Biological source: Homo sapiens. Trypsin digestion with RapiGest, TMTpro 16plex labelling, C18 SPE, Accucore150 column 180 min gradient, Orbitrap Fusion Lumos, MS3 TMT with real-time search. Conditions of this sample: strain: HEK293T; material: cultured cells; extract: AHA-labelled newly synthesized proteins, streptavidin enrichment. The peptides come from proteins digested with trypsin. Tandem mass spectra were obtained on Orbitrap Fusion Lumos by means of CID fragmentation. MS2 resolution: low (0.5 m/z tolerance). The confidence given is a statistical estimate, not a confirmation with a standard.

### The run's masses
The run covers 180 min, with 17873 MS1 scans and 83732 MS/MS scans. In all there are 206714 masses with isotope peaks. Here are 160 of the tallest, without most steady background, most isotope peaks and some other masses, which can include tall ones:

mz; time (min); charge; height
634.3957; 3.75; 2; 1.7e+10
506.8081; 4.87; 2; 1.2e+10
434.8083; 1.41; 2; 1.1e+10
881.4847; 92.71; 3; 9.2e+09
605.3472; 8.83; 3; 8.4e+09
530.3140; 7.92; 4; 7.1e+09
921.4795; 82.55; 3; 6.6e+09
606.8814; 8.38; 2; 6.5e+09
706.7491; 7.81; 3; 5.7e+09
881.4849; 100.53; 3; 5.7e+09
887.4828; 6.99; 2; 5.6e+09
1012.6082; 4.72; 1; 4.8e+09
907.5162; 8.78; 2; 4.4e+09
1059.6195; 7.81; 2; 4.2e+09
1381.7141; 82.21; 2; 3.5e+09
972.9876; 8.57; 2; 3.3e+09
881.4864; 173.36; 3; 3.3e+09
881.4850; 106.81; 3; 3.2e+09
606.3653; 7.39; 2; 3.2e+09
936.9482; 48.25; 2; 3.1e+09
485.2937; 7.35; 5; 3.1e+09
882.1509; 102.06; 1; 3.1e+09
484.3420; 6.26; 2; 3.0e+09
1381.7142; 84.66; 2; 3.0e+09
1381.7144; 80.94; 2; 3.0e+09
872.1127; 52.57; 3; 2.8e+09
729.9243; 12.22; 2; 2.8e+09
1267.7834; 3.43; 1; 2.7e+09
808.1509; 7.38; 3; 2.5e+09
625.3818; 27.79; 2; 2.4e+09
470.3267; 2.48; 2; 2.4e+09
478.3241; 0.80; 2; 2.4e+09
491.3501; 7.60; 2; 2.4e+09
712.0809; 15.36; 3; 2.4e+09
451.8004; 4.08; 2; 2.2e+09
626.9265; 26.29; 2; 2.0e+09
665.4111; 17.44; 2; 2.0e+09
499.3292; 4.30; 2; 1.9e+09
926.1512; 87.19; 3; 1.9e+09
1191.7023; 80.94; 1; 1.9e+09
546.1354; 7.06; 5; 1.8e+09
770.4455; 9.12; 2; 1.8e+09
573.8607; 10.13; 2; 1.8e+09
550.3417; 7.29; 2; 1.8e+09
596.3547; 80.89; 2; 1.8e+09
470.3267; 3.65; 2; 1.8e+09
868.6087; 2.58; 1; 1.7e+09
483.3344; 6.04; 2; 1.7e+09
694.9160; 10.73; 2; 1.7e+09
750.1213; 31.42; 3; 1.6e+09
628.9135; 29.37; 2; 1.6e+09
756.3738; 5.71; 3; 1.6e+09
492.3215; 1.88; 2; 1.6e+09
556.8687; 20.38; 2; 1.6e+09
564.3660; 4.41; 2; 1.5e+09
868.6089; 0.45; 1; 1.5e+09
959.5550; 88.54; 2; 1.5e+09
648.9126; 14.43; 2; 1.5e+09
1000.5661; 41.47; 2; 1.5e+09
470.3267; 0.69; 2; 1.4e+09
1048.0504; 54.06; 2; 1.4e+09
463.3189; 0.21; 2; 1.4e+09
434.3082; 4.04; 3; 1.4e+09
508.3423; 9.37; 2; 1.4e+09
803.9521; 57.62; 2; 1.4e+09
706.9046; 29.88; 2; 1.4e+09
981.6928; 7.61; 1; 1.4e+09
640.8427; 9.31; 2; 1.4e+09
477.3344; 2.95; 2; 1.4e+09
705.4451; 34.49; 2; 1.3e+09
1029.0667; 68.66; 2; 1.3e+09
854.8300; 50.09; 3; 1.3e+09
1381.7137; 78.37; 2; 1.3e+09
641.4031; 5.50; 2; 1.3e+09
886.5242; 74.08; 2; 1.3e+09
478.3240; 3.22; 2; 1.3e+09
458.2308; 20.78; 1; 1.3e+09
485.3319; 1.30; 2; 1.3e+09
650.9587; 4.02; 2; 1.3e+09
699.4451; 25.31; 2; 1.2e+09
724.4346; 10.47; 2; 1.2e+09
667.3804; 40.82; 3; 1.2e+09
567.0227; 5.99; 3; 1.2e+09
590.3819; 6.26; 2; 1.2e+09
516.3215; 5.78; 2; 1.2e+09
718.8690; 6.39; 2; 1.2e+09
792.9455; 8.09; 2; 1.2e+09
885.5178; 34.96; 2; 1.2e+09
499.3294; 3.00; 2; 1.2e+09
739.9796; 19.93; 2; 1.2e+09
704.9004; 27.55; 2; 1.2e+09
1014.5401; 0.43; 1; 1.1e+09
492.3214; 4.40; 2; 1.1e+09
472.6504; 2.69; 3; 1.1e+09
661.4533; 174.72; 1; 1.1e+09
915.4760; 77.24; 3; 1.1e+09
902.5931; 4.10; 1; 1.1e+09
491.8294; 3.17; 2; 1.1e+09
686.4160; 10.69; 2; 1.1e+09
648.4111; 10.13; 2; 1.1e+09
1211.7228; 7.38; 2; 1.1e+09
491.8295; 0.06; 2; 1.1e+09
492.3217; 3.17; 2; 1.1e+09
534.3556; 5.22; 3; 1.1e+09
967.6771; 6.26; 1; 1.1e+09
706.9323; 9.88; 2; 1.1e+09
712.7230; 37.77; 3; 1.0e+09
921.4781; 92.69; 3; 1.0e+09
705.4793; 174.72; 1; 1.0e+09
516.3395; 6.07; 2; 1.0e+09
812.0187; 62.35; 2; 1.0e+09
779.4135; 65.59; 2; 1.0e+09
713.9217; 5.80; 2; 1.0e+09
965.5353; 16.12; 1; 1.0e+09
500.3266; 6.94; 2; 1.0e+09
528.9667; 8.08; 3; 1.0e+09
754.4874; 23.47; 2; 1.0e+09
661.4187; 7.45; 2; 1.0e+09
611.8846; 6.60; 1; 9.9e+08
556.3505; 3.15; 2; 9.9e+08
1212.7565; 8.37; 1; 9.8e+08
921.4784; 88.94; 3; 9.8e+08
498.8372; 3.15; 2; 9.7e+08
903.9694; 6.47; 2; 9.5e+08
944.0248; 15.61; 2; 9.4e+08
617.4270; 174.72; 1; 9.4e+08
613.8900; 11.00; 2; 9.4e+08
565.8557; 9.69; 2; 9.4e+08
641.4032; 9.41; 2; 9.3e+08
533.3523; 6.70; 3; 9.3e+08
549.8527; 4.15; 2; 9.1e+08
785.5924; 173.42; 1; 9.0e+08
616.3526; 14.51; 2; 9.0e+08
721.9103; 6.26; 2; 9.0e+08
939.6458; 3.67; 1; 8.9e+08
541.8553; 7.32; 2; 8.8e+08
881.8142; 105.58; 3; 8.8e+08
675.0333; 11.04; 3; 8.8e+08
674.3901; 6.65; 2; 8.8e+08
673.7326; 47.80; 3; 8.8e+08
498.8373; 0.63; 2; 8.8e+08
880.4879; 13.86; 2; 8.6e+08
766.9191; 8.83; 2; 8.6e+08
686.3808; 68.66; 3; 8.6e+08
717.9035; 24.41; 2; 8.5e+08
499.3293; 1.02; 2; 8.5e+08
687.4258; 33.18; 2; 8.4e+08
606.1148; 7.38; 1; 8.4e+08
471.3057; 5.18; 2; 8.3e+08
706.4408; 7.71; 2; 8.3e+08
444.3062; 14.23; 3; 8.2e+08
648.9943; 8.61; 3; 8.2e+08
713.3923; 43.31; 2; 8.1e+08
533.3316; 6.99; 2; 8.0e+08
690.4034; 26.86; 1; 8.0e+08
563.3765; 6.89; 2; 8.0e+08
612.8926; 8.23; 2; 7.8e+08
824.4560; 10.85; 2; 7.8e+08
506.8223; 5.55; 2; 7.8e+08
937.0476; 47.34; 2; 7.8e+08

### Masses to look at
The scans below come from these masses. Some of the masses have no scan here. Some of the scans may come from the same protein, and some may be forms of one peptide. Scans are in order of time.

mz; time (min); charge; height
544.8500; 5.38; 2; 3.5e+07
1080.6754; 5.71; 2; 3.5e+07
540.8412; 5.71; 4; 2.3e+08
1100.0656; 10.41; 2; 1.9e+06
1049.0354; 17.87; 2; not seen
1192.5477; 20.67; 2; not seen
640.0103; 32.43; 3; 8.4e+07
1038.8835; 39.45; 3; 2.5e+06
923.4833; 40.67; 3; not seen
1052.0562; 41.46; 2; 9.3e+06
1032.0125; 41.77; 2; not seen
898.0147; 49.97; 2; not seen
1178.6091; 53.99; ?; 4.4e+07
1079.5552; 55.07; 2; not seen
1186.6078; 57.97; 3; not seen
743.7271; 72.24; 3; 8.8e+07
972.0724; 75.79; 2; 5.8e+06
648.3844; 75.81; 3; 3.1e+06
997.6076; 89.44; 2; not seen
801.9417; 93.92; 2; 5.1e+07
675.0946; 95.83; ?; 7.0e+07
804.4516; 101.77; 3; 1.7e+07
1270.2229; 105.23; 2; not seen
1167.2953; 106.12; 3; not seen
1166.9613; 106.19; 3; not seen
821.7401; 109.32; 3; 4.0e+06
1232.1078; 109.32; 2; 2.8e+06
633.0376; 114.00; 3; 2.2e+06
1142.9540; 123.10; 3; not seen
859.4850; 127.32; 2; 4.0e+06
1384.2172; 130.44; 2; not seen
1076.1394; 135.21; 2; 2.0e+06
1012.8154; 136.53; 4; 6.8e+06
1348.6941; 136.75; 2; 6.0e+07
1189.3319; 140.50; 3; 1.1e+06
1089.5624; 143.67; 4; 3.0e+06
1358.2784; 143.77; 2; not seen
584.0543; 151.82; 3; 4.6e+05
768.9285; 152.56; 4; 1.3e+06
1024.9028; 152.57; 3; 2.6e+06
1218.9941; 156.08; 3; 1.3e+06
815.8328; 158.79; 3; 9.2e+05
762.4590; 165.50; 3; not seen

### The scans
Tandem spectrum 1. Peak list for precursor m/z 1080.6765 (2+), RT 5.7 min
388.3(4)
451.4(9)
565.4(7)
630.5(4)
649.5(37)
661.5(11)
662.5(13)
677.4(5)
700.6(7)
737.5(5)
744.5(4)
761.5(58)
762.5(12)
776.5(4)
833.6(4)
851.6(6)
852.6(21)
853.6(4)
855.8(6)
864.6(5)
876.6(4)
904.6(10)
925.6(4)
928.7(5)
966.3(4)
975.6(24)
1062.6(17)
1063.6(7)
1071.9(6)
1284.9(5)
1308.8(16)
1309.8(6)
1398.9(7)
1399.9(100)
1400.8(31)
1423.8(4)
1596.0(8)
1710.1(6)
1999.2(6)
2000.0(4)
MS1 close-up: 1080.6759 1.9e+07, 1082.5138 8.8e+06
Best match: [TMTpro]-K[TMTpro]DK[TMTpro]DPVNK[TMTpro], very strong, 99%
Explained peaks: 451.4 -> y1, 565.4 -> y2, 700.6 -> b4^2, 737.5 -> b1, 744.5 -> y4-NH3, 761.5 -> y4, 762.5 -> y4 iso1, 852.6 -> b2, 853.6 -> b2 iso1, 855.8 -> b7^2, 876.6 -> y5, 1071.9 -> precursor-H2O^2, 1284.9 -> b3, 1308.8 -> y6, 1309.8 -> y6 iso1, 1399.9 -> b4, 1400.8 -> b4 iso1, 1423.8 -> y7, 1596.0 -> b6, 1710.1 -> b7

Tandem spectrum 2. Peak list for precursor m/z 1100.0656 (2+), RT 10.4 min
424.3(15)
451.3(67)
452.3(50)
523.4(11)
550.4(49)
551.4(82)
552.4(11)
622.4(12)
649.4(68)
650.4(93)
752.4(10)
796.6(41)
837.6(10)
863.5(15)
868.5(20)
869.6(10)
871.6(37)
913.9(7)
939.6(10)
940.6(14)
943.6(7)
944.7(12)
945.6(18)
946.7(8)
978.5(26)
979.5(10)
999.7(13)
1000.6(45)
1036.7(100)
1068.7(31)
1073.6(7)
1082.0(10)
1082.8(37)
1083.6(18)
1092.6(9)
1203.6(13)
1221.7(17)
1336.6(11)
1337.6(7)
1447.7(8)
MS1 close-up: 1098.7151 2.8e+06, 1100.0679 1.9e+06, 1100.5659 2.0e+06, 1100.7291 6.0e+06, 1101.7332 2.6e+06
Best match: [TMTpro]-SVGSLDDEPGGEAETK[TMTpro], strong, 90%
Explained peaks: 451.3 -> y1, 552.4 -> y2, 752.4 -> y4, 863.5 -> b6, 978.5 -> b7, 979.5 -> b7 iso1, 1092.6 -> y8, 1203.6 -> y9-H2O, 1221.7 -> y9, 1336.6 -> y10, 1337.6 -> y10 iso1, 1447.7 -> b12

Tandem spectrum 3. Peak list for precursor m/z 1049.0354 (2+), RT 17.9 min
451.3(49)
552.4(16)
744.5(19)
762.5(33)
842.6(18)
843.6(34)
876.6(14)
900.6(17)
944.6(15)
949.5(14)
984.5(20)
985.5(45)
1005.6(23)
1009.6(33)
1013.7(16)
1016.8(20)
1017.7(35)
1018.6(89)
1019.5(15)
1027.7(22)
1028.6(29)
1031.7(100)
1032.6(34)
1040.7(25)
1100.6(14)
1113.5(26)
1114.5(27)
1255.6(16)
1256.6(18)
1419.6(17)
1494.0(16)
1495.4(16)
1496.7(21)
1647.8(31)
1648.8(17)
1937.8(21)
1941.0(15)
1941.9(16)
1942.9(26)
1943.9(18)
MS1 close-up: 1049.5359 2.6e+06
Best match: [TMTpro]-TSSEASMDAAYLDK[TMTpro], weak, 60%; something unlisted, weak, 40%
Explained peaks: 451.3 -> y1, 552.4 -> a3, 762.5 -> b5-H2O, 842.6 -> y4, 984.5 -> y6, 1113.5 -> b8, 1255.6 -> b10

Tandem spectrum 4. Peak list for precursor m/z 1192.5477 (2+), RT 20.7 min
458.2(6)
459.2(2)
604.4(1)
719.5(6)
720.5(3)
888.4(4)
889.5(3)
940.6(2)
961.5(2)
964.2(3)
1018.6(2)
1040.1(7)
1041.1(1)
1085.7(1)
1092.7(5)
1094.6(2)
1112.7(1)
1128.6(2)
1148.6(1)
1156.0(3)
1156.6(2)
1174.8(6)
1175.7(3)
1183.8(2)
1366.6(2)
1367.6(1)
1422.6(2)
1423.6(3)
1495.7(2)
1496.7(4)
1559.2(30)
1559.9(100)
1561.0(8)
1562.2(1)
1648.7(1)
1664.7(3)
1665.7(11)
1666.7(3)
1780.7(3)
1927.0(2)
Best match: [TMTpro]-GLEDNQGGQ[Deamidated]YESWNYYR, weak, 60%; [TMTpro]-GLEDNQGGQYESWNYYR selected as M+1, very weak, 15%; [TMTpro]-GLEDNQGGQYESWN[Deamidated]YYR, very weak, 10%
Either deamidation, or the instrument picked a heavier isotope.
Explained peaks (first sequence): 458.2 -> b2-NH3, 459.2 -> b2-NH3 iso1, 604.4 -> b3, 719.5 -> b4, 720.5 -> b4 iso1, 888.4 -> y6, 961.5 -> b6, 1018.6 -> b7, 1183.8 -> precursor-H2O^2, 1366.6 -> y10, 1423.6 -> y11, 1496.7 -> b11, 1648.7 -> y13-NH3, 1665.7 -> y13, 1666.7 -> y13 iso1, 1780.7 -> y14

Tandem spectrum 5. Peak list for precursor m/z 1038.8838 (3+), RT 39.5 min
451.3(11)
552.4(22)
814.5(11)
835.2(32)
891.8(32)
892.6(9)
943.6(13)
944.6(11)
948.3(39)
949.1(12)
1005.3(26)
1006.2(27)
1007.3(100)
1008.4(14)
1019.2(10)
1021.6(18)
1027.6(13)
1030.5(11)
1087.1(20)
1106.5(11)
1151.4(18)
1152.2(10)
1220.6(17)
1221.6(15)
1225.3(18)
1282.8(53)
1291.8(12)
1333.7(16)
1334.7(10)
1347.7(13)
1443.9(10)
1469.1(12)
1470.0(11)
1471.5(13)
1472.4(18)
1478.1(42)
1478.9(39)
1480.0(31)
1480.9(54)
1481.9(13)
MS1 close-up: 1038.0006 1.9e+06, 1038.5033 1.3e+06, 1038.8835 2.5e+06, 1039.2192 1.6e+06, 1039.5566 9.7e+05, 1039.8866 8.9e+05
Best match: [TMTpro]-TQGSGENK[TMTpro]EEIINYEFDTK[TMTpro], strong, 90%
Explained peaks: 451.3 -> y1, 552.4 -> y2, 814.5 -> y4, 835.2 -> b10^2, 891.8 -> b11^2, 943.6 -> y5, 948.3 -> b12^2, 1005.3 -> b13^2, 1106.5 -> y6, 1151.4 -> b15^2, 1220.6 -> y7, 1221.6 -> y7 iso1, 1333.7 -> y8, 1334.7 -> y8 iso1

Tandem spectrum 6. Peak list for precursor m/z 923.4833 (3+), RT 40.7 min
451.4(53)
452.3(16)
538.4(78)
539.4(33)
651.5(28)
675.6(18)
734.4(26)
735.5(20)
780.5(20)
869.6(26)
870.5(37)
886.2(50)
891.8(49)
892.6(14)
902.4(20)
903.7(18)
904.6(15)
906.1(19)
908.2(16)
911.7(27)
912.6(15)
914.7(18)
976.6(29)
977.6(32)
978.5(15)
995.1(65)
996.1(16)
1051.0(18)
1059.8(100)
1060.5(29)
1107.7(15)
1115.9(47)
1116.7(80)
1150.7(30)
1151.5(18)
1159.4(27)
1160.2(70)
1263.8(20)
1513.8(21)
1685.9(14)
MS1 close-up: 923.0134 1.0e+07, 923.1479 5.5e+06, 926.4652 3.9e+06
Best match: [TMTpro]-QTTVSNSQ[Deamidated]QAYQEAFEISK[TMTpro], very weak, 25%; [TMTpro]-QTTVSN[Deamidated]SQQAYQEAFEISK[TMTpro], very weak, 25%; [TMTpro]-Q[Deamidated]TTVSNSQQAYQEAFEISK[TMTpro], very weak, 15%; [TMTpro]-QTTVSNSQQ[Deamidated]AYQEAFEISK[TMTpro], very weak, 15%; something unlisted, very weak, 20%
These differ only in where the modification sits.
Explained peaks (first sequence): 451.4 -> y1, 452.3 -> y1 iso1, 538.4 -> y2, 539.4 -> y2 iso1, 651.5 -> y3, 734.4 -> b4, 780.5 -> y4, 886.2 -> b13^2, 995.1 -> b15^2, 1051.0 -> b16-H2O^2 or b16-NH3^2, 1059.8 -> b16^2, 1115.9 -> b17^2, 1150.7 -> b18-H2O^2, 1151.5 -> b8, 1513.8 -> b11

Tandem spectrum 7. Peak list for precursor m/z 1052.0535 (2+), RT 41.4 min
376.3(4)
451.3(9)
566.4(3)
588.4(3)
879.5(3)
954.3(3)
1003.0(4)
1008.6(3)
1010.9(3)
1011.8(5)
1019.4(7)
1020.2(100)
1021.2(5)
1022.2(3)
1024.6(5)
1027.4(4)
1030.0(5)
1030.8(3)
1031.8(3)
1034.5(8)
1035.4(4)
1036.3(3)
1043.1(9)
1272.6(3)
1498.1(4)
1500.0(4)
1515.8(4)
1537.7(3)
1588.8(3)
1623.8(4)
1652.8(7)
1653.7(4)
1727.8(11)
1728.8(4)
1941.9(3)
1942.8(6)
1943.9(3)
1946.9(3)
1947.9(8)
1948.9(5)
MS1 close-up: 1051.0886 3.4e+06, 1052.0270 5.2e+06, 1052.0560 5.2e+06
Best match: [TMTpro]-WM[Oxidation]EEQAQ[Deamidated]SLIDK[TMTpro], weak, 50%; [TMTpro]-W[Oxidation]MEEQAQ[Deamidated]SLIDK[TMTpro], very weak, 5%; something unlisted, weak, 45%
These differ only in where the modification sits.
Explained peaks (first sequence): 451.3 -> y1, 566.4 -> y2, 879.5 -> y5, 1008.6 -> y6, 1024.6 -> b5, 1043.1 -> precursor-H2O^2, 1537.7 -> b10, 1652.8 -> b11, 1653.7 -> b11 iso1

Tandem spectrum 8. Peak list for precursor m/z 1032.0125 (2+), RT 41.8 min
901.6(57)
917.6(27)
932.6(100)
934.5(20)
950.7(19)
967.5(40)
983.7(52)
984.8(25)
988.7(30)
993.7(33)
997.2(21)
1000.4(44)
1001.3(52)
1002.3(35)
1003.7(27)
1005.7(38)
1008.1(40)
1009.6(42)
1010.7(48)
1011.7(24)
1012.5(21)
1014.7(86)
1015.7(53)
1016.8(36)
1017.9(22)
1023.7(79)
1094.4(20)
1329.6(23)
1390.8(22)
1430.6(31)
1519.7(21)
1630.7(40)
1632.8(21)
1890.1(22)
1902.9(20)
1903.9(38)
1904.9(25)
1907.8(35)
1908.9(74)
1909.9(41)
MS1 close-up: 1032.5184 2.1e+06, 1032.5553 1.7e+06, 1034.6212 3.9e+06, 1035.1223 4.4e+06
Best match: [TMTpro]-ESLTSFYQEEIQER, weak, 60%; something unlisted, weak, 40%
Explained peaks: 1094.4 -> y8

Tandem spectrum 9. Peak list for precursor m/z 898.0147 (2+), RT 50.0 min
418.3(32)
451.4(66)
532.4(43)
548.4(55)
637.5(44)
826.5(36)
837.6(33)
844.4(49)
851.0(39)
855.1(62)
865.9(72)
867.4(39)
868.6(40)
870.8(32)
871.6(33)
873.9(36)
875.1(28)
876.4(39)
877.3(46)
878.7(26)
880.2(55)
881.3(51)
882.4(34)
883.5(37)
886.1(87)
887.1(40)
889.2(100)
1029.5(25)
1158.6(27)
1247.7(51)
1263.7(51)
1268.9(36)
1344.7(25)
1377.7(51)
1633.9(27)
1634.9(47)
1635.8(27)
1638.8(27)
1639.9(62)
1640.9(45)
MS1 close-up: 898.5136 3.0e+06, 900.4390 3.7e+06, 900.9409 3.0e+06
Best match: [TMTpro]-INPETVAEWK[TMTpro], very strong, 99%
Explained peaks: 418.3 -> b1, 451.4 -> y1, 532.4 -> b2, 637.5 -> y2, 837.6 -> y4, 889.2 -> precursor-H2O^2, 1029.5 -> b7, 1158.6 -> b8, 1263.7 -> y8, 1344.7 -> b9, 1377.7 -> y9

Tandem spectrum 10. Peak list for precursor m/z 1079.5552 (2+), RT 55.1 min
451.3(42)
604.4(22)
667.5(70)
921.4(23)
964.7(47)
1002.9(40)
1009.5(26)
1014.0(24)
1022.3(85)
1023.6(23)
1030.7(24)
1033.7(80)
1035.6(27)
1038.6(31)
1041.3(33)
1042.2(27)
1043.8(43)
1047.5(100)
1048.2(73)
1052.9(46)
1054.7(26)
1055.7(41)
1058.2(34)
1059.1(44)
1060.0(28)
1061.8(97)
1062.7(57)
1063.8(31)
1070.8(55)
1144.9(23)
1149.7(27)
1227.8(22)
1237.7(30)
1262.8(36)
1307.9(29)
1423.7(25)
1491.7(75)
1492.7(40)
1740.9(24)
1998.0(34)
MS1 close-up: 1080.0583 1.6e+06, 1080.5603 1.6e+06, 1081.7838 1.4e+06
Best match: [TMTpro]-LGEMWNNLNDSEK[TMTpro], very strong, 99%
Explained peaks: 451.3 -> y1, 604.4 -> b3, 667.5 -> y3, 921.4 -> b5, 1009.5 -> y6, 1035.6 -> b6, 1070.8 -> precursor-H2O^2, 1149.7 -> b7, 1237.7 -> y8, 1262.8 -> b8, 1423.7 -> y9, 1491.7 -> b10, 1492.7 -> b10 iso1, 1740.9 -> y12

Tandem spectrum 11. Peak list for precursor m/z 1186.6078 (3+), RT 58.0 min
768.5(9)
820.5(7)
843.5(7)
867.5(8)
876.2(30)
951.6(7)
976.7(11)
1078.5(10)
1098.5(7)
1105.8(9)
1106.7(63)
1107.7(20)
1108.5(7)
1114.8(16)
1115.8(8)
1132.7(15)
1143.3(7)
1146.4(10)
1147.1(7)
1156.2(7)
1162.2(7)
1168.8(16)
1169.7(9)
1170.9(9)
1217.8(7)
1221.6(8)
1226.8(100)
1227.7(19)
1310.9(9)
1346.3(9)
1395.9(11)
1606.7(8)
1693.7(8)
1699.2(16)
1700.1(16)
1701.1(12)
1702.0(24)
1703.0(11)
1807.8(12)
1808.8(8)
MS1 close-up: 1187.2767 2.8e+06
Best match: [TMTpro]-GEVTEMFSYEESNPK[TMTpro]DPAAVTESK[TMTpro], very strong, 99%
Explained peaks: 768.5 -> y4, 820.5 -> b5, 867.5 -> y5, 876.2 -> y11^2, 951.6 -> b6, 976.7 -> y13^2, 1098.5 -> b7, 1105.8 -> y15^2, 1106.7 -> y8, 1107.7 -> y8 iso1, 1217.8 -> b16-H2O^2, 1226.8 -> b16^2, 1310.9 -> b18^2, 1346.3 -> b19^2, 1395.9 -> b20^2, 1606.7 -> b11, 1693.7 -> b12, 1807.8 -> b13, 1808.8 -> b13 iso1

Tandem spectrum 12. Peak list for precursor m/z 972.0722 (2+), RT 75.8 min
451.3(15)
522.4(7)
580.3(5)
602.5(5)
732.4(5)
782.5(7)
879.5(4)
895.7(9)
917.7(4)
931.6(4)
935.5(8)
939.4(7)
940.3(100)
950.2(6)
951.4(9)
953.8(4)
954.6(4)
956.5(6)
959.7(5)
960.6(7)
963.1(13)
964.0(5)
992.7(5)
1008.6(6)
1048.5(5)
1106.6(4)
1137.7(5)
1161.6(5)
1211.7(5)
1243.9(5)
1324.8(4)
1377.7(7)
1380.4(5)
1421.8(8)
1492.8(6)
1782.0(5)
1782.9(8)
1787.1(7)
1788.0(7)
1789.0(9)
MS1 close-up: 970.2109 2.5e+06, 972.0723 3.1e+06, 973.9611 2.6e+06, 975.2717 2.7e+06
Best match: [TMTpro]-NSILFLNSLDAK[TMTpro], strong, 95%
Explained peaks: 451.3 -> y1, 522.4 -> y2, 879.5 -> b5, 951.4 -> y6, 963.1 -> precursor-H2O^2, 992.7 -> b6, 1106.6 -> b7, 1211.7 -> y8, 1324.8 -> y9, 1421.8 -> b10, 1492.8 -> b11

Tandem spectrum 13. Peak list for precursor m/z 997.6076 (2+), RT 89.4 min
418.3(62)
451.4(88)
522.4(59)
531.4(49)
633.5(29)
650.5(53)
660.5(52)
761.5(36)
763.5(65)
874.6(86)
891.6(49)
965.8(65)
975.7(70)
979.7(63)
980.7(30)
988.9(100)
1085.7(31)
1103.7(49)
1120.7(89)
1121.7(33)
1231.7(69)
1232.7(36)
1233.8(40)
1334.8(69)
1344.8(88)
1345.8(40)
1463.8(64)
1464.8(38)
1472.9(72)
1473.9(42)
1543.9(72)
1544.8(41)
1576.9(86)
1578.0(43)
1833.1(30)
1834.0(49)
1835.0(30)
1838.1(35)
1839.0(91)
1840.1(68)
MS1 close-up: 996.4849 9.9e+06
Best match: [TMTpro]-IIETLTQQLQAK[TMTpro], very strong, 99%
Explained peaks: 418.3 -> b1, 451.4 -> y1, 522.4 -> y2, 531.4 -> b2, 633.5 -> y3-NH3, 650.5 -> y3, 660.5 -> b3, 761.5 -> b4, 763.5 -> y4, 874.6 -> b5, 891.6 -> y5, 975.7 -> b6, 988.9 -> precursor-H2O^2, 1103.7 -> b7, 1120.7 -> y7, 1121.7 -> y7 iso1, 1231.7 -> b8, 1232.7 -> b8 iso1, 1233.8 -> y8, 1334.8 -> y9, 1344.8 -> b9, 1345.8 -> b9 iso1, 1463.8 -> y10, 1464.8 -> y10 iso1, 1472.9 -> b10, 1473.9 -> b10 iso1, 1543.9 -> b11, 1544.8 -> b11 iso1, 1576.9 -> y11, 1578.0 -> y11 iso1

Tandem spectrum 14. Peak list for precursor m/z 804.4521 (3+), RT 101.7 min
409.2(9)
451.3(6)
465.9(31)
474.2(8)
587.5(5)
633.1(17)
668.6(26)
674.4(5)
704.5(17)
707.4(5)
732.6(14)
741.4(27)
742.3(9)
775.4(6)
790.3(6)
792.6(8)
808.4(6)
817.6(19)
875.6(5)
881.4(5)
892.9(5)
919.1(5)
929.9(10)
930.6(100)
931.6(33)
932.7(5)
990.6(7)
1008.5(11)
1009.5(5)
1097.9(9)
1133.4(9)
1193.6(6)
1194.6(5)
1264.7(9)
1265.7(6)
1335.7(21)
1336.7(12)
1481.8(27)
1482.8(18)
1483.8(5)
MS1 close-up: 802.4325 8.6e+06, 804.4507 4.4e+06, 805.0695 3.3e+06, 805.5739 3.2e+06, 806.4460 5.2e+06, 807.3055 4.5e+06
Best match: [TMTpro]-VTGAALIPPPGGTSLTSLGQAAQ, strong, 90%
Explained peaks: 409.2 -> b6^2, 465.9 -> b7^2, 474.2 -> y5, 587.5 -> y6, 668.6 -> b12^2, 674.4 -> y7, 704.5 -> b5, 775.4 -> y8, 817.6 -> b6, 930.6 -> b7, 931.6 -> b7 iso1, 1097.9 -> b21^2, 1133.4 -> b22^2, 1335.7 -> b12, 1336.7 -> b12 iso1, 1481.8 -> y16, 1482.8 -> y16 iso1

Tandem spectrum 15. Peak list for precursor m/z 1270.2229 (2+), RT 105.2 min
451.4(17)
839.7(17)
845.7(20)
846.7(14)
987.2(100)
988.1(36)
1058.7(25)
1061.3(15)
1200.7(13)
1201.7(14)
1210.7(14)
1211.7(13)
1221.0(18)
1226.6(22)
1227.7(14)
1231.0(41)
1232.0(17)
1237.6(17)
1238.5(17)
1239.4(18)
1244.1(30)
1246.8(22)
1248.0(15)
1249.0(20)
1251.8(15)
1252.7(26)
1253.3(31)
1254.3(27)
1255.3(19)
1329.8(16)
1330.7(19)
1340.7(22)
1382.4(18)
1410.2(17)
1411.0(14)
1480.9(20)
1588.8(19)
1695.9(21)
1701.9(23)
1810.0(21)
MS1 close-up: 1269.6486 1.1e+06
Best match: [TMTpro]-LSLLNGGLQEEELSTSLK[TMTpro], strong, 90%
Explained peaks: 451.4 -> y1, 839.7 -> y5, 845.7 -> b5, 1200.7 -> b9, 1210.7 -> y8, 1329.8 -> b10

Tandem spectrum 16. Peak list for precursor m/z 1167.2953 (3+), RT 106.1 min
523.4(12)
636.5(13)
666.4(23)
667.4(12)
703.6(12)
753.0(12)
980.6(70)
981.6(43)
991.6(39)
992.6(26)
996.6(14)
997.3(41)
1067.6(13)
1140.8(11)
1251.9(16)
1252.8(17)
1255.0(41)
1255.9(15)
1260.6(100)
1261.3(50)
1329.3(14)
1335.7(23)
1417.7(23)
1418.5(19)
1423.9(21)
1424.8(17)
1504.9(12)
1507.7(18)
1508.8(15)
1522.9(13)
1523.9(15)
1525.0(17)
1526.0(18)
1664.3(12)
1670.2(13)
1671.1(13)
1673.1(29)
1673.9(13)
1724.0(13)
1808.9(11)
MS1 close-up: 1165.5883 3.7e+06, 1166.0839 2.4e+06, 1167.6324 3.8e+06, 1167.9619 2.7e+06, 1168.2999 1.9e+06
Best match: [TMTpro]-FAIQTDPNSNDGLVTVVK[TMTpro]PIDFETNR selected as M+1, very weak, 25%; [TMTpro]-FAIQTDPNSN[Deamidated]DGLVTVVK[TMTpro]PIDFETNR, very weak, 25%; [TMTpro]-FAIQTDPN[Deamidated]SNDGLVTVVK[TMTpro]PIDFETNR, very weak, 15%; [TMTpro]-FAIQTDPNSNDGLVTVVK[TMTpro]PIDFETN[Deamidated]R, very weak, 10%; something unlisted, very weak, 25%
Explained peaks (first sequence): 523.4 -> b2, 636.5 -> b3, 666.4 -> y5, 667.4 -> y5 iso1, 980.6 -> b6, 981.6 -> b6 iso1, 991.6 -> y8, 992.6 -> y8 iso1, 996.6 -> y15^2, 1255.0 -> b18^2, 1260.6 -> y20^2, 1417.7 -> b21^2, 1423.9 -> y9 or y23-NH3^2, 1504.9 -> y10-H2O, 1507.7 -> b11, 1508.8 -> b11 iso1, 1522.9 -> y10

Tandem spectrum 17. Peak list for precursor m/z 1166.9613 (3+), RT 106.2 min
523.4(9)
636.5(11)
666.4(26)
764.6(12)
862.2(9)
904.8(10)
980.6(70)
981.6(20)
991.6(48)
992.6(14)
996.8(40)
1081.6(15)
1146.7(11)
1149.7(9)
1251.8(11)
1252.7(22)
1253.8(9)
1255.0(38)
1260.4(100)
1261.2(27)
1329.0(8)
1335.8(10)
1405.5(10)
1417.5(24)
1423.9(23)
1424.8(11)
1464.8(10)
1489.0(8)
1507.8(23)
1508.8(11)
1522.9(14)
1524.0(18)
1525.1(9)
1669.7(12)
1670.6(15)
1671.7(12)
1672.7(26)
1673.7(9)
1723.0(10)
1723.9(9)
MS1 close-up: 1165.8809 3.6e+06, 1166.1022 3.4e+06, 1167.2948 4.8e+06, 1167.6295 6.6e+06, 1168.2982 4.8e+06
Best match: [TMTpro]-FAIQTDPNSNDGLVTVVK[TMTpro]PIDFETNR, strong, 90%
Explained peaks: 523.4 -> b2, 636.5 -> b3, 666.4 -> y5, 764.6 -> b4, 862.2 -> y12^2, 980.6 -> b6, 981.6 -> b6 iso1, 991.6 -> y8, 992.6 -> y8 iso1, 996.8 -> y15^2, 1255.0 -> b18^2, 1260.4 -> y20^2, 1417.5 -> b21^2, 1423.9 -> y9, 1424.8 -> y9 iso1, 1489.0 -> y24^2, 1507.8 -> b11, 1508.8 -> b11 iso1, 1522.9 -> y10, 1723.0 -> y12, 1723.9 -> y12 iso1

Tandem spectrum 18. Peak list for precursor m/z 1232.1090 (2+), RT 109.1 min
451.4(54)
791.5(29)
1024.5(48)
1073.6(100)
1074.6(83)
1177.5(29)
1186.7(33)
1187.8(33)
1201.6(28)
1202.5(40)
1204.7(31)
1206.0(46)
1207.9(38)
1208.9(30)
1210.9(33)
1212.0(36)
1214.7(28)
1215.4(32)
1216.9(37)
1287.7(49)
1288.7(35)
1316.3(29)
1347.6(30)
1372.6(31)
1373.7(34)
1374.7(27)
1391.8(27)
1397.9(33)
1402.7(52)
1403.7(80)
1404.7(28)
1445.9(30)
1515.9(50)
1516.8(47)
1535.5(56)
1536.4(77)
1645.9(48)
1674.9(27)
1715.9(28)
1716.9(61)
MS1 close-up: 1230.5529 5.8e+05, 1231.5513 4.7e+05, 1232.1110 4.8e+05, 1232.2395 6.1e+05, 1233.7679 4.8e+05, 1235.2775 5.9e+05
Best match: TAFDEAIAELDTLNEESYK[TMTpro], strong, 90%
Explained peaks: 451.4 -> y1, 791.5 -> a8, 1073.6 -> y6, 1074.6 -> y6 iso1, 1186.7 -> y7, 1287.7 -> y8, 1288.7 -> y8 iso1, 1402.7 -> y9, 1515.9 -> y10, 1516.8 -> y10 iso1, 1715.9 -> y12

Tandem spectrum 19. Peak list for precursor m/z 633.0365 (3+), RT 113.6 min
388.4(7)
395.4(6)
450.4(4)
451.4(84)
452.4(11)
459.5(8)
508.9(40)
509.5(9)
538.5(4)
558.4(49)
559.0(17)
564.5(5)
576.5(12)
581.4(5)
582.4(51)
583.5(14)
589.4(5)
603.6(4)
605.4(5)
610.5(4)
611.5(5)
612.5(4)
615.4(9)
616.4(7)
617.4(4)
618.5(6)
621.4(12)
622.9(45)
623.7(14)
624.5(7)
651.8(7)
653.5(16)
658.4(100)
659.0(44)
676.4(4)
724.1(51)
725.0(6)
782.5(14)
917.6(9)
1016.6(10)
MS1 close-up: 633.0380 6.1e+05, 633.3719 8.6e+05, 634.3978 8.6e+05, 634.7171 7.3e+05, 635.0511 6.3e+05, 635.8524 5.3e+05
Best match: [TMTpro]-EELLQVVEAMK[TMTpro], very strong, 99%
Explained peaks: 450.4 -> b5-H2O^2, 451.4 -> y1, 452.4 -> y1 iso1, 459.5 -> b5^2, 508.9 -> b6^2, 558.4 -> b7^2, 564.5 -> y2-H2O, 582.4 -> y2, 583.5 -> y2 iso1, 611.5 -> y8^2, 622.9 -> b8^2, 653.5 -> y3, 658.4 -> b9^2 or b3-H2O, 676.4 -> b3, 724.1 -> b10^2, 782.5 -> y4, 917.6 -> b5, 1016.6 -> b6

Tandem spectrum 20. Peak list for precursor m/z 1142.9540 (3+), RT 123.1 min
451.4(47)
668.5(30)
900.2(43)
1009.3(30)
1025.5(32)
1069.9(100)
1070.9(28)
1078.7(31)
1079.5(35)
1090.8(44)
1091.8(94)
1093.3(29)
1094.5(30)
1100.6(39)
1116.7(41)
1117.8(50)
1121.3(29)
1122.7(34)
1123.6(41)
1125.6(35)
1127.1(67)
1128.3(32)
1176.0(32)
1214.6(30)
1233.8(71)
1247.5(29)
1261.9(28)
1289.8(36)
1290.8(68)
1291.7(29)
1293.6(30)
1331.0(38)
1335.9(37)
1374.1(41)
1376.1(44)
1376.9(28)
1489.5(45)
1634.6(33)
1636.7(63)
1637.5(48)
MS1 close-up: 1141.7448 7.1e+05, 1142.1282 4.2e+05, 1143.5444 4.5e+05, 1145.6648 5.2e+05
Best match: [TMTpro]-INEVSSSDDK[TMTpro]DAFYVADLGDILK[TMTpro], strong, 90%
Explained peaks: 451.4 -> y1, 900.2 -> b11^2, 1009.3 -> b13^2, 1090.8 -> b14^2, 1176.0 -> b16^2, 1247.5 -> y17^2, 1289.8 -> b18^2, 1290.8 -> y18^2, 1376.1 -> b20^2

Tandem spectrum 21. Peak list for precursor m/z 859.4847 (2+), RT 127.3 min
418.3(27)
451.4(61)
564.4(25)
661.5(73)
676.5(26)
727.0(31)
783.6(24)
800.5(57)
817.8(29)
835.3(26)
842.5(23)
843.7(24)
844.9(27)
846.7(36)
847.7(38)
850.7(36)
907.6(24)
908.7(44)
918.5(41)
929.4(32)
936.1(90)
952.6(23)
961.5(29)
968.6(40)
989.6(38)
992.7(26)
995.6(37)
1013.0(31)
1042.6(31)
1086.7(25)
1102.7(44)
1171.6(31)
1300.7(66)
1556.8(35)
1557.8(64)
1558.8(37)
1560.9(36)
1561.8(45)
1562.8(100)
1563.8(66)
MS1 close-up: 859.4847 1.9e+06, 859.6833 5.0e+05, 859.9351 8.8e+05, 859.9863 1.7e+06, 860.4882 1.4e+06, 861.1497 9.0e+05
Best match: [TMTpro]-IEELEALLQEAR, very strong, 99%
Explained peaks: 418.3 -> b1, 676.5 -> b3, 800.5 -> y7, 850.7 -> precursor-H2O^2, 918.5 -> b5, 929.4 -> y8, 961.5 -> a6, 989.6 -> b6, 1042.6 -> y9, 1102.7 -> b7, 1171.6 -> y10, 1300.7 -> y11

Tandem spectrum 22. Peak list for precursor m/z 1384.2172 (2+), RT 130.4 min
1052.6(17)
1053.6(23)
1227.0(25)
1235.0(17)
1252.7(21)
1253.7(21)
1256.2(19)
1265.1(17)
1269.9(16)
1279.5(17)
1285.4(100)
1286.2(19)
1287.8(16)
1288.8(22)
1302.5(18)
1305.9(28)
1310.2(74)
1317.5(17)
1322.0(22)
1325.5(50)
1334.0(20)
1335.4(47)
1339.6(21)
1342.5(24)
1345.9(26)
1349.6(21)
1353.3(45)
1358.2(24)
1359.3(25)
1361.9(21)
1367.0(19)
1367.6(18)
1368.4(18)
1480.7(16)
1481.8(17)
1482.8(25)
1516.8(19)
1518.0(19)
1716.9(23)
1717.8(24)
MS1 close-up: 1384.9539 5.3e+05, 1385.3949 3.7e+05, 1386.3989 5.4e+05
Best match: [TMTpro]-TAFDEAIAELDTLNEESYK[TMTpro], weak, 60%; something unlisted, weak, 40%
Explained peaks: 1052.6 -> b7, 1252.7 -> b9, 1253.7 -> b9 iso1, 1287.8 -> y8, 1480.7 -> b11, 1481.8 -> b11 iso1

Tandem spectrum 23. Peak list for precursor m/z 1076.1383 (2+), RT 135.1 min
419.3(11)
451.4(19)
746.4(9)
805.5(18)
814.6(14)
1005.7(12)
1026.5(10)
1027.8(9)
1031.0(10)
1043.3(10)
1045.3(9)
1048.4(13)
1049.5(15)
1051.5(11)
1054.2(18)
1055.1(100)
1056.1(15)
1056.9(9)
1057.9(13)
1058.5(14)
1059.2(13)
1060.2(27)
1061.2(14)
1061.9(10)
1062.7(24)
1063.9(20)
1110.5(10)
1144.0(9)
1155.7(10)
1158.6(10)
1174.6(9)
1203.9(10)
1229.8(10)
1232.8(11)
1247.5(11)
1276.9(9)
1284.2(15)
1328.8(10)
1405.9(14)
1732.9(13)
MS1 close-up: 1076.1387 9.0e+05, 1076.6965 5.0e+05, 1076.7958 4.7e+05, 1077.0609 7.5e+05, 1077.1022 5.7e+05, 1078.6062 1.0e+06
Best match: [TMTpro]-NPMVETLGTVLQLK[TMTpro], very strong, 99%
Explained peaks: 419.3 -> b1, 451.4 -> y1, 746.4 -> b4, 805.5 -> y4, 1005.7 -> y6, 1062.7 -> y7, 1063.9 -> y7 iso1, 1276.9 -> y9, 1328.8 -> b10-H2O, 1405.9 -> y10, 1732.9 -> y13

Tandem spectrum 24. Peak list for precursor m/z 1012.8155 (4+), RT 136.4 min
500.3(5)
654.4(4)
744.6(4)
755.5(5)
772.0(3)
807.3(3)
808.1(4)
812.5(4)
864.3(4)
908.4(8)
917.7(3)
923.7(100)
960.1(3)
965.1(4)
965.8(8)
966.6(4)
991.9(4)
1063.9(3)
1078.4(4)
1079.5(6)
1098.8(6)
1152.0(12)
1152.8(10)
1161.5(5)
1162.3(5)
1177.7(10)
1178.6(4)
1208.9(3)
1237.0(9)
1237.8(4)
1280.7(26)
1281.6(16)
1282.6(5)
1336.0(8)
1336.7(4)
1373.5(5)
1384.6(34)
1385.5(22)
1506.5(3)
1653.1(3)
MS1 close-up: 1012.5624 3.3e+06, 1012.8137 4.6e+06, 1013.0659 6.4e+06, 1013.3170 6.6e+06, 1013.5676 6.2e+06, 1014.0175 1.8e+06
Best match: [TMTpro]-YSVTGPGADQPPTGIFIINPISGQ[Deamidated]LSVTK[TMTpro]PLDR, very weak, 20%; [TMTpro]-YSVTGPGADQPPTGIFIIN[Deamidated]PISGQLSVTK[TMTpro]PLDR, very weak, 10%; something unlisted, moderate, 70%
These differ only in where the modification sits.
Explained peaks (first sequence): 500.3 -> y4, 654.4 -> b3, 755.5 -> b4, 812.5 -> b5, 923.7 -> y23^3, 965.8 -> y15^2, 1152.0 -> y18^2, 1208.9 -> y19^2, 1237.0 -> y20^2, 1280.7 -> b10, 1281.6 -> b10 iso1, 1384.6 -> y23^2, 1506.5 -> y25^2

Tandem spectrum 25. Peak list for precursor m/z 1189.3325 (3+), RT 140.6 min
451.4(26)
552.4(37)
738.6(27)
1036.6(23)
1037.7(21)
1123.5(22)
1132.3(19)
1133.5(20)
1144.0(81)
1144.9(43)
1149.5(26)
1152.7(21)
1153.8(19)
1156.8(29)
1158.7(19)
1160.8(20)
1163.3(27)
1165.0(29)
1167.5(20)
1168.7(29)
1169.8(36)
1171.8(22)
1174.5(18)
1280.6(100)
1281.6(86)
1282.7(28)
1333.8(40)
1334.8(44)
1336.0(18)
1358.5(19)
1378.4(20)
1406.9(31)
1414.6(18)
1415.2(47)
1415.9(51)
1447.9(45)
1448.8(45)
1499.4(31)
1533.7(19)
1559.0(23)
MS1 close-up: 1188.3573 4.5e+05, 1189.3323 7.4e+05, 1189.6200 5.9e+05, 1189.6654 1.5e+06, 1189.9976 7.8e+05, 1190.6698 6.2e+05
Best match: [TMTpro]-YSVTGPGADQPPTGIFIINPISGQLSVTK[TMTpro], strong, 90%
Explained peaks: 451.4 -> y1, 552.4 -> y2, 738.6 -> y4, 1036.6 -> y7, 1123.5 -> y8, 1144.0 -> y19^2, 1152.7 -> b9, 1153.8 -> b9 iso1, 1156.8 -> b20-H2O^2, 1280.6 -> b10, 1281.6 -> b10 iso1, 1333.8 -> y10, 1358.5 -> b24^2, 1415.2 -> b25^2, 1447.9 -> y11, 1448.8 -> y11 iso1

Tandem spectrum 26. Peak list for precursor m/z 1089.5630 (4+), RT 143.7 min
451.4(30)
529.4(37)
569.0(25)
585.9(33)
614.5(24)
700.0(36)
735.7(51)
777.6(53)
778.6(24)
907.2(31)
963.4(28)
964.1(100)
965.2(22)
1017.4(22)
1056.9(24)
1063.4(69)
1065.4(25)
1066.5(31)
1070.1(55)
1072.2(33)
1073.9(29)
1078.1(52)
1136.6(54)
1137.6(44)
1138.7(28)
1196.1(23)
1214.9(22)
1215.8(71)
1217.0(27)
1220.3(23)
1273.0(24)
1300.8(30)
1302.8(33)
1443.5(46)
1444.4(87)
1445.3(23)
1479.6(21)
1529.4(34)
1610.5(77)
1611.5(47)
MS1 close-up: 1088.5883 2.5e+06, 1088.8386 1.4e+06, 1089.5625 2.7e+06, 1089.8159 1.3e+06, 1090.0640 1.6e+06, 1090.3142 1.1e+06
Best match: [TMTpro]-HLDSSAAAIIDAPMDIPGLNLSQQEYYPYVYYK[TMTpro] selected as M+1, moderate, 70%; [TMTpro]-HLDSSAAAIIDAPMDIPGLN[Deamidated]LSQQEYYPYVYYK[TMTpro], very weak, 5%; [TMTpro]-HLDSSAAAIIDAPMDIPGLNLSQQ[Deamidated]EYYPYVYYK[TMTpro], very weak, 5%; [TMTpro]-HLDSSAAAIIDAPMDIPGLNLSQ[Deamidated]QEYYPYVYYK[TMTpro], very weak, 5%; something unlisted, very weak, 15%
Explained peaks (first sequence): 451.4 -> y1, 529.4 -> b8^2, 569.0 -> y6^2, 585.9 -> b9^2, 614.5 -> y2, 700.0 -> b11^2, 735.7 -> b12^2, 777.6 -> y3, 778.6 -> y3 iso1, 907.2 -> b15^2, 963.4 -> b16^2, 1136.6 -> y6, 1137.6 -> y6 iso1, 1214.9 -> y17^2, 1443.5 -> y21^2

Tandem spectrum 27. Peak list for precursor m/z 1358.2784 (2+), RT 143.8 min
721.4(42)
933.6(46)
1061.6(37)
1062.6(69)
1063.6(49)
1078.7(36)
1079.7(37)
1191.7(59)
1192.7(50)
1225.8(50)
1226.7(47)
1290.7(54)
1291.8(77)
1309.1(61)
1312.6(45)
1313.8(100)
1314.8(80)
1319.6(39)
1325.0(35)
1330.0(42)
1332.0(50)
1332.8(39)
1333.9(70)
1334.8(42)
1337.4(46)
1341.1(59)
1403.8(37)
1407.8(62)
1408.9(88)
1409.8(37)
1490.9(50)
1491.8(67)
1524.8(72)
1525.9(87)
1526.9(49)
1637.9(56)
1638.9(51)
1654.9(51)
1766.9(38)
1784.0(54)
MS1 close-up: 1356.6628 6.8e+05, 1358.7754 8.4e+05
Best match: [TMTpro]-TVTDLVEYSIVIQQLSNGK[TMTpro], strong, 90%
Explained peaks: 721.4 -> b4, 933.6 -> b6, 1062.6 -> b7, 1063.6 -> b7 iso1, 1078.7 -> y7, 1191.7 -> y8, 1192.7 -> y8 iso1, 1225.8 -> b8, 1226.7 -> b8 iso1, 1290.7 -> y9, 1312.6 -> b9, 1403.8 -> y10, 1407.8 -> b10-H2O, 1490.9 -> y11, 1524.8 -> b11, 1637.9 -> b12, 1638.9 -> b12 iso1

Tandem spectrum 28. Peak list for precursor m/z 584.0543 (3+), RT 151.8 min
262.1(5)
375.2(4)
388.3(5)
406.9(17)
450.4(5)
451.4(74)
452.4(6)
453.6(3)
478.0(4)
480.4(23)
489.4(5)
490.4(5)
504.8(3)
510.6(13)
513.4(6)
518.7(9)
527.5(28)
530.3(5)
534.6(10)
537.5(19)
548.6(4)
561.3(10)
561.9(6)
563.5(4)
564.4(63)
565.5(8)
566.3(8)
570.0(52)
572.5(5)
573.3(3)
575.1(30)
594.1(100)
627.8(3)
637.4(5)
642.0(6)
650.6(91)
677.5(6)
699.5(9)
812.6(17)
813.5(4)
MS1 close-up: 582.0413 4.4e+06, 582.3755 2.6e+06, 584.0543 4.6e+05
Best match: [TMTpro]-ALPLLFNLIK[TMTpro], very strong, 99%
Explained peaks: 406.9 -> b5^2, 451.4 -> y1, 452.4 -> y1 iso1, 480.4 -> b6^2, 489.4 -> b2, 537.5 -> b7^2, 564.4 -> y2, 565.5 -> y2 iso1, 594.1 -> b8^2, 650.6 -> b9^2, 677.5 -> y3, 699.5 -> b4, 812.6 -> b5, 813.5 -> b5 iso1

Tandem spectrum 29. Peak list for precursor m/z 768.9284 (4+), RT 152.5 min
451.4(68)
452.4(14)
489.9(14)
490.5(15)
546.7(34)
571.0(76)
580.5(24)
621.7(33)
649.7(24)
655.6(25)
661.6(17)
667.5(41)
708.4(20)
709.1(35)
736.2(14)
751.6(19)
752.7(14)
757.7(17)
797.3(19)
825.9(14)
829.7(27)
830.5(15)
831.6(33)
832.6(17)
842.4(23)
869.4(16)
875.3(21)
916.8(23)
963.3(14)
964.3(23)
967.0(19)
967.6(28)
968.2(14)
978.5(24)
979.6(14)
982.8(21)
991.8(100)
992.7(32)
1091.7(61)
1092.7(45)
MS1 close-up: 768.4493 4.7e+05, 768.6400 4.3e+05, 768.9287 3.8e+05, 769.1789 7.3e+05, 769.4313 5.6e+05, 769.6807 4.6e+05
Best match: [TMTpro]-IWGLGFLPQVSTDLTPQTFSEK[TMTpro], strong, 90%
Explained peaks: 451.4 -> y1, 452.4 -> y1 iso1, 571.0 -> y7^2, 580.5 -> y2, 621.7 -> y8^2, 661.6 -> b3, 667.5 -> y3, 829.7 -> y12^2, 831.6 -> b5, 832.6 -> b5 iso1, 916.8 -> b14^2, 967.0 -> b15^2, 978.5 -> b6, 979.6 -> b6 iso1, 991.8 -> y15^2, 1091.7 -> b7, 1092.7 -> b7 iso1

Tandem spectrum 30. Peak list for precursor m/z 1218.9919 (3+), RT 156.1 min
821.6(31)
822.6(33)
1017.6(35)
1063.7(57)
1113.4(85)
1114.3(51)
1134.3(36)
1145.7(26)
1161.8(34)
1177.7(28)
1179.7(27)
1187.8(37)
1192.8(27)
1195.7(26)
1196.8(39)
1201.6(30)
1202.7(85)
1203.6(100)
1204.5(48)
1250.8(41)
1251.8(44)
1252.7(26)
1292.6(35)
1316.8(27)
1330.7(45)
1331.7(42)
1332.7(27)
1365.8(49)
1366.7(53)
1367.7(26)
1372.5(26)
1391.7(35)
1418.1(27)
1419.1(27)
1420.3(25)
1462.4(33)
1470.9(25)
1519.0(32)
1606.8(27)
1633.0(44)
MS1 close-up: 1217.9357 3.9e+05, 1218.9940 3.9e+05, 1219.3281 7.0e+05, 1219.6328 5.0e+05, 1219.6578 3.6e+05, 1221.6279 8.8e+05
Best match: [TMTpro]-MLSQPYLLDPSITLGQYVQPQGVSVVDFVR selected as M+1, weak, 55%; something unlisted, weak, 45%
Explained peaks: 821.6 -> y7, 1113.4 -> b17^2, 1202.7 -> y11, 1250.8 -> b8, 1330.7 -> y12, 1331.7 -> y12 iso1, 1365.8 -> b9

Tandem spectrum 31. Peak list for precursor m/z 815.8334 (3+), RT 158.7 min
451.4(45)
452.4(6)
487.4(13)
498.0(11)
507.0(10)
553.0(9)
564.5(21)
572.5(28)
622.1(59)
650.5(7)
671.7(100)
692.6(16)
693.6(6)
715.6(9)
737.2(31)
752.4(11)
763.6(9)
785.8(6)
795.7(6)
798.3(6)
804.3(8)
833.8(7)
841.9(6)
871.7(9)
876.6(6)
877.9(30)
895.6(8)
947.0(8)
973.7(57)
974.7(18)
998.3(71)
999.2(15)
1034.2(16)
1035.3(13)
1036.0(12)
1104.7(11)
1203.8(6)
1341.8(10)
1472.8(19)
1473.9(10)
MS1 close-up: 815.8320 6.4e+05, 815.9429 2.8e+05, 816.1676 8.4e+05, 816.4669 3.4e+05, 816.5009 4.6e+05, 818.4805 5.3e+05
Best match: [TMTpro]-LSPLPSLMVVMPLAQIK[TMTpro], very strong, 99%
Explained peaks: 451.4 -> y1, 452.4 -> y1 iso1, 487.4 -> y6^2 or b2-H2O, 507.0 -> b7^2, 553.0 -> y7^2, 564.5 -> y2, 572.5 -> b8^2, 622.1 -> b9^2, 671.7 -> b10^2, 692.6 -> y3, 693.6 -> y3 iso1, 715.6 -> b4, 737.2 -> b11^2, 763.6 -> y4, 785.8 -> b12^2, 795.7 -> b5-NH3, 841.9 -> b13^2, 871.7 -> a6, 876.6 -> y5, 877.9 -> b14^2, 973.7 -> y6, 974.7 -> y6 iso1, 998.3 -> b16^2, 1104.7 -> y7, 1203.8 -> y8, 1341.8 -> b10, 1472.8 -> b11, 1473.9 -> b11 iso1

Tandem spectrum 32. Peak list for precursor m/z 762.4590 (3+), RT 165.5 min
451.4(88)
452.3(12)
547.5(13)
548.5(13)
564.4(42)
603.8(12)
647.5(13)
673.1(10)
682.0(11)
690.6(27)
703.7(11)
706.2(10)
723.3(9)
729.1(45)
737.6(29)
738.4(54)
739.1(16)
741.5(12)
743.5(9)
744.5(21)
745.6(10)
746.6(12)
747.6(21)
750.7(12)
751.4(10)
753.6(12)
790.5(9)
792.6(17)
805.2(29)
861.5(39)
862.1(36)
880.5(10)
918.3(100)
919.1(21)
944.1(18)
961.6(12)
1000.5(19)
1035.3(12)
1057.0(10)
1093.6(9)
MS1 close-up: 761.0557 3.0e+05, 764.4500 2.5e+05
Best match: [TMTpro]-LYDIANVLSSLDLIK[TMTpro], strong, 90%
Explained peaks: 451.4 -> y1, 452.3 -> y1 iso1, 547.5 -> b7^2, 564.4 -> y2, 603.8 -> b8^2, 647.5 -> b9^2, 682.0 -> b10-H2O^2, 703.7 -> y10^2, 747.6 -> b11^2, 792.6 -> y4, 805.2 -> b12^2, 861.5 -> b13^2, 880.5 -> b5, 918.3 -> b14^2, 1093.6 -> b7

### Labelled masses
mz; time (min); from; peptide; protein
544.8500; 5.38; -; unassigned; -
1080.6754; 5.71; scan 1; [TMTpro]-K[TMTpro]DK[TMTpro]DPVNK[TMTpro]; RPS25
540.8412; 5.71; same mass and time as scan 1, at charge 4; [TMTpro]-K[TMTpro]DK[TMTpro]DPVNK[TMTpro]; RPS25
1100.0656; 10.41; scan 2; [TMTpro]-SVGSLDDEPGGEAETK[TMTpro]; TSFM
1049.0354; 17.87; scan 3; [TMTpro]-TSSEASMDAAYLDK[TMTpro] (uncertain); OBI1, if the peptide is right
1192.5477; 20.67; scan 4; [TMTpro]-GLEDNQGGQ[Deamidated]YESWNYYR (uncertain); DNAJC10
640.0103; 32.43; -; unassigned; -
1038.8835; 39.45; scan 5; [TMTpro]-TQGSGENK[TMTpro]EEIINYEFDTK[TMTpro]; HM13
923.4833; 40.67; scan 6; [TMTpro]-QTTVSNSQ[Deamidated]QAYQEAFEISK[TMTpro] (only a guess); YWHAB, if the peptide is right
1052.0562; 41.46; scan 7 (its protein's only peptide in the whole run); [TMTpro]-WM[Oxidation]EEQAQ[Deamidated]SLIDK[TMTpro] (uncertain); SNRPC, if the peptide is right (rests on one peptide)
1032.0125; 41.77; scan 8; [TMTpro]-ESLTSFYQEEIQER (uncertain); KIF20A, if the peptide is right
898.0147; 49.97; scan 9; [TMTpro]-INPETVAEWK[TMTpro]; OBI1
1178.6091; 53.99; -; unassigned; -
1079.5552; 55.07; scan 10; [TMTpro]-LGEMWNNLNDSEK[TMTpro]; HMGB3
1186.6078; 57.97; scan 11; [TMTpro]-GEVTEMFSYEESNPK[TMTpro]DPAAVTESK[TMTpro]; HM13
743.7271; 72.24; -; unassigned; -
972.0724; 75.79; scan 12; [TMTpro]-NSILFLNSLDAK[TMTpro]; DNAJC10
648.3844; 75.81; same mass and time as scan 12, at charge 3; [TMTpro]-NSILFLNSLDAK[TMTpro]; DNAJC10
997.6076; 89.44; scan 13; [TMTpro]-IIETLTQQLQAK[TMTpro]; PFDN2
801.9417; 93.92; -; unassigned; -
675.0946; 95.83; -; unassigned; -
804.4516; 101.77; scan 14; [TMTpro]-VTGAALIPPPGGTSLTSLGQAAQ; NDUFAF3
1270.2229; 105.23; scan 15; [TMTpro]-LSLLNGGLQEEELSTSLK[TMTpro]; KIF20A
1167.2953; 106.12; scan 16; [TMTpro]-FAIQTDPNSNDGLVTVVK[TMTpro]PIDFETNR selected as M+1 (only a guess); CDH2, if the peptide is right
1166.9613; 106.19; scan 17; [TMTpro]-FAIQTDPNSNDGLVTVVK[TMTpro]PIDFETNR; CDH2
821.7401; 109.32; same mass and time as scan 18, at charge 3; TAFDEAIAELDTLNEESYK[TMTpro]; YWHAB
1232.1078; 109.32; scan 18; TAFDEAIAELDTLNEESYK[TMTpro]; YWHAB
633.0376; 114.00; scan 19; [TMTpro]-EELLQVVEAMK[TMTpro]; KIF20A
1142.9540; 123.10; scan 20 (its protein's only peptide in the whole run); [TMTpro]-INEVSSSDDK[TMTpro]DAFYVADLGDILK[TMTpro]; ODC1 (rests on one peptide)
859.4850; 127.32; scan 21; [TMTpro]-IEELEALLQEAR; KIF20A
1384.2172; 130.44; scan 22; [TMTpro]-TAFDEAIAELDTLNEESYK[TMTpro] (uncertain); YWHAB, if the peptide is right
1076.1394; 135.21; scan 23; [TMTpro]-NPMVETLGTVLQLK[TMTpro]; PTPN11
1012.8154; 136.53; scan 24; [TMTpro]-YSVTGPGADQPPTGIFIINPISGQ[Deamidated]LSVTK[TMTpro]PLDR (only a guess); CDH2, if the peptide is right
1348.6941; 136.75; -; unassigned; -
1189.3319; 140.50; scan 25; [TMTpro]-YSVTGPGADQPPTGIFIINPISGQLSVTK[TMTpro]; CDH2
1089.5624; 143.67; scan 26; [TMTpro]-HLDSSAAAIIDAPMDIPGLNLSQQEYYPYVYYK[TMTpro] selected as M+1 (modification uncertain); ATP6V1C1
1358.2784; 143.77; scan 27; [TMTpro]-TVTDLVEYSIVIQQLSNGK[TMTpro]; DDOST
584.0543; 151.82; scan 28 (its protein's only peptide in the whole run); [TMTpro]-ALPLLFNLIK[TMTpro]; NLRX1 (rests on one peptide)
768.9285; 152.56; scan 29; [TMTpro]-IWGLGFLPQVSTDLTPQTFSEK[TMTpro]; DNAJC10
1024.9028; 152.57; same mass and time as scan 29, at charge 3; [TMTpro]-IWGLGFLPQVSTDLTPQTFSEK[TMTpro]; DNAJC10
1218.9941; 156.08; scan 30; [TMTpro]-MLSQPYLLDPSITLGQYVQPQGVSVVDFVR selected as M+1 (uncertain); TSFM, if the peptide is right
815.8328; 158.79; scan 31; [TMTpro]-LSPLPSLMVVMPLAQIK[TMTpro]; BCAS3
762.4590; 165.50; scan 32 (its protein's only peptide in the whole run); [TMTpro]-LYDIANVLSSLDLIK[TMTpro]; E2F8 (rests on one peptide)

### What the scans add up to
- Scans 4, 12 and 29: 3 peptides of DnaJ homolog subfamily C member 10 (DNAJC10, Q8IXB1). These scans cover residues 103-119, 326-337 and 662-683 of its 793 residues.
- Scans 5 and 11: 2 peptides of Signal peptide peptidase (HM13, Q8TCT9). These scans cover residues 143-161 and 338-361 of its 377 residues.
- Scans 15, 19 and 21: 3 peptides of Kinesin-like protein KIF20A (KIF20A, O95235). These scans cover residues 225-242, 561-571 and 648-659 of its 890 residues. Scan 8 may belong here too.
- Scans 17 and 25: 2 peptides of Cadherin-2 (CDH2, P19022). These scans cover residues 195-223 and 431-456 of its 906 residues. Scans 16 and 24 may belong here too.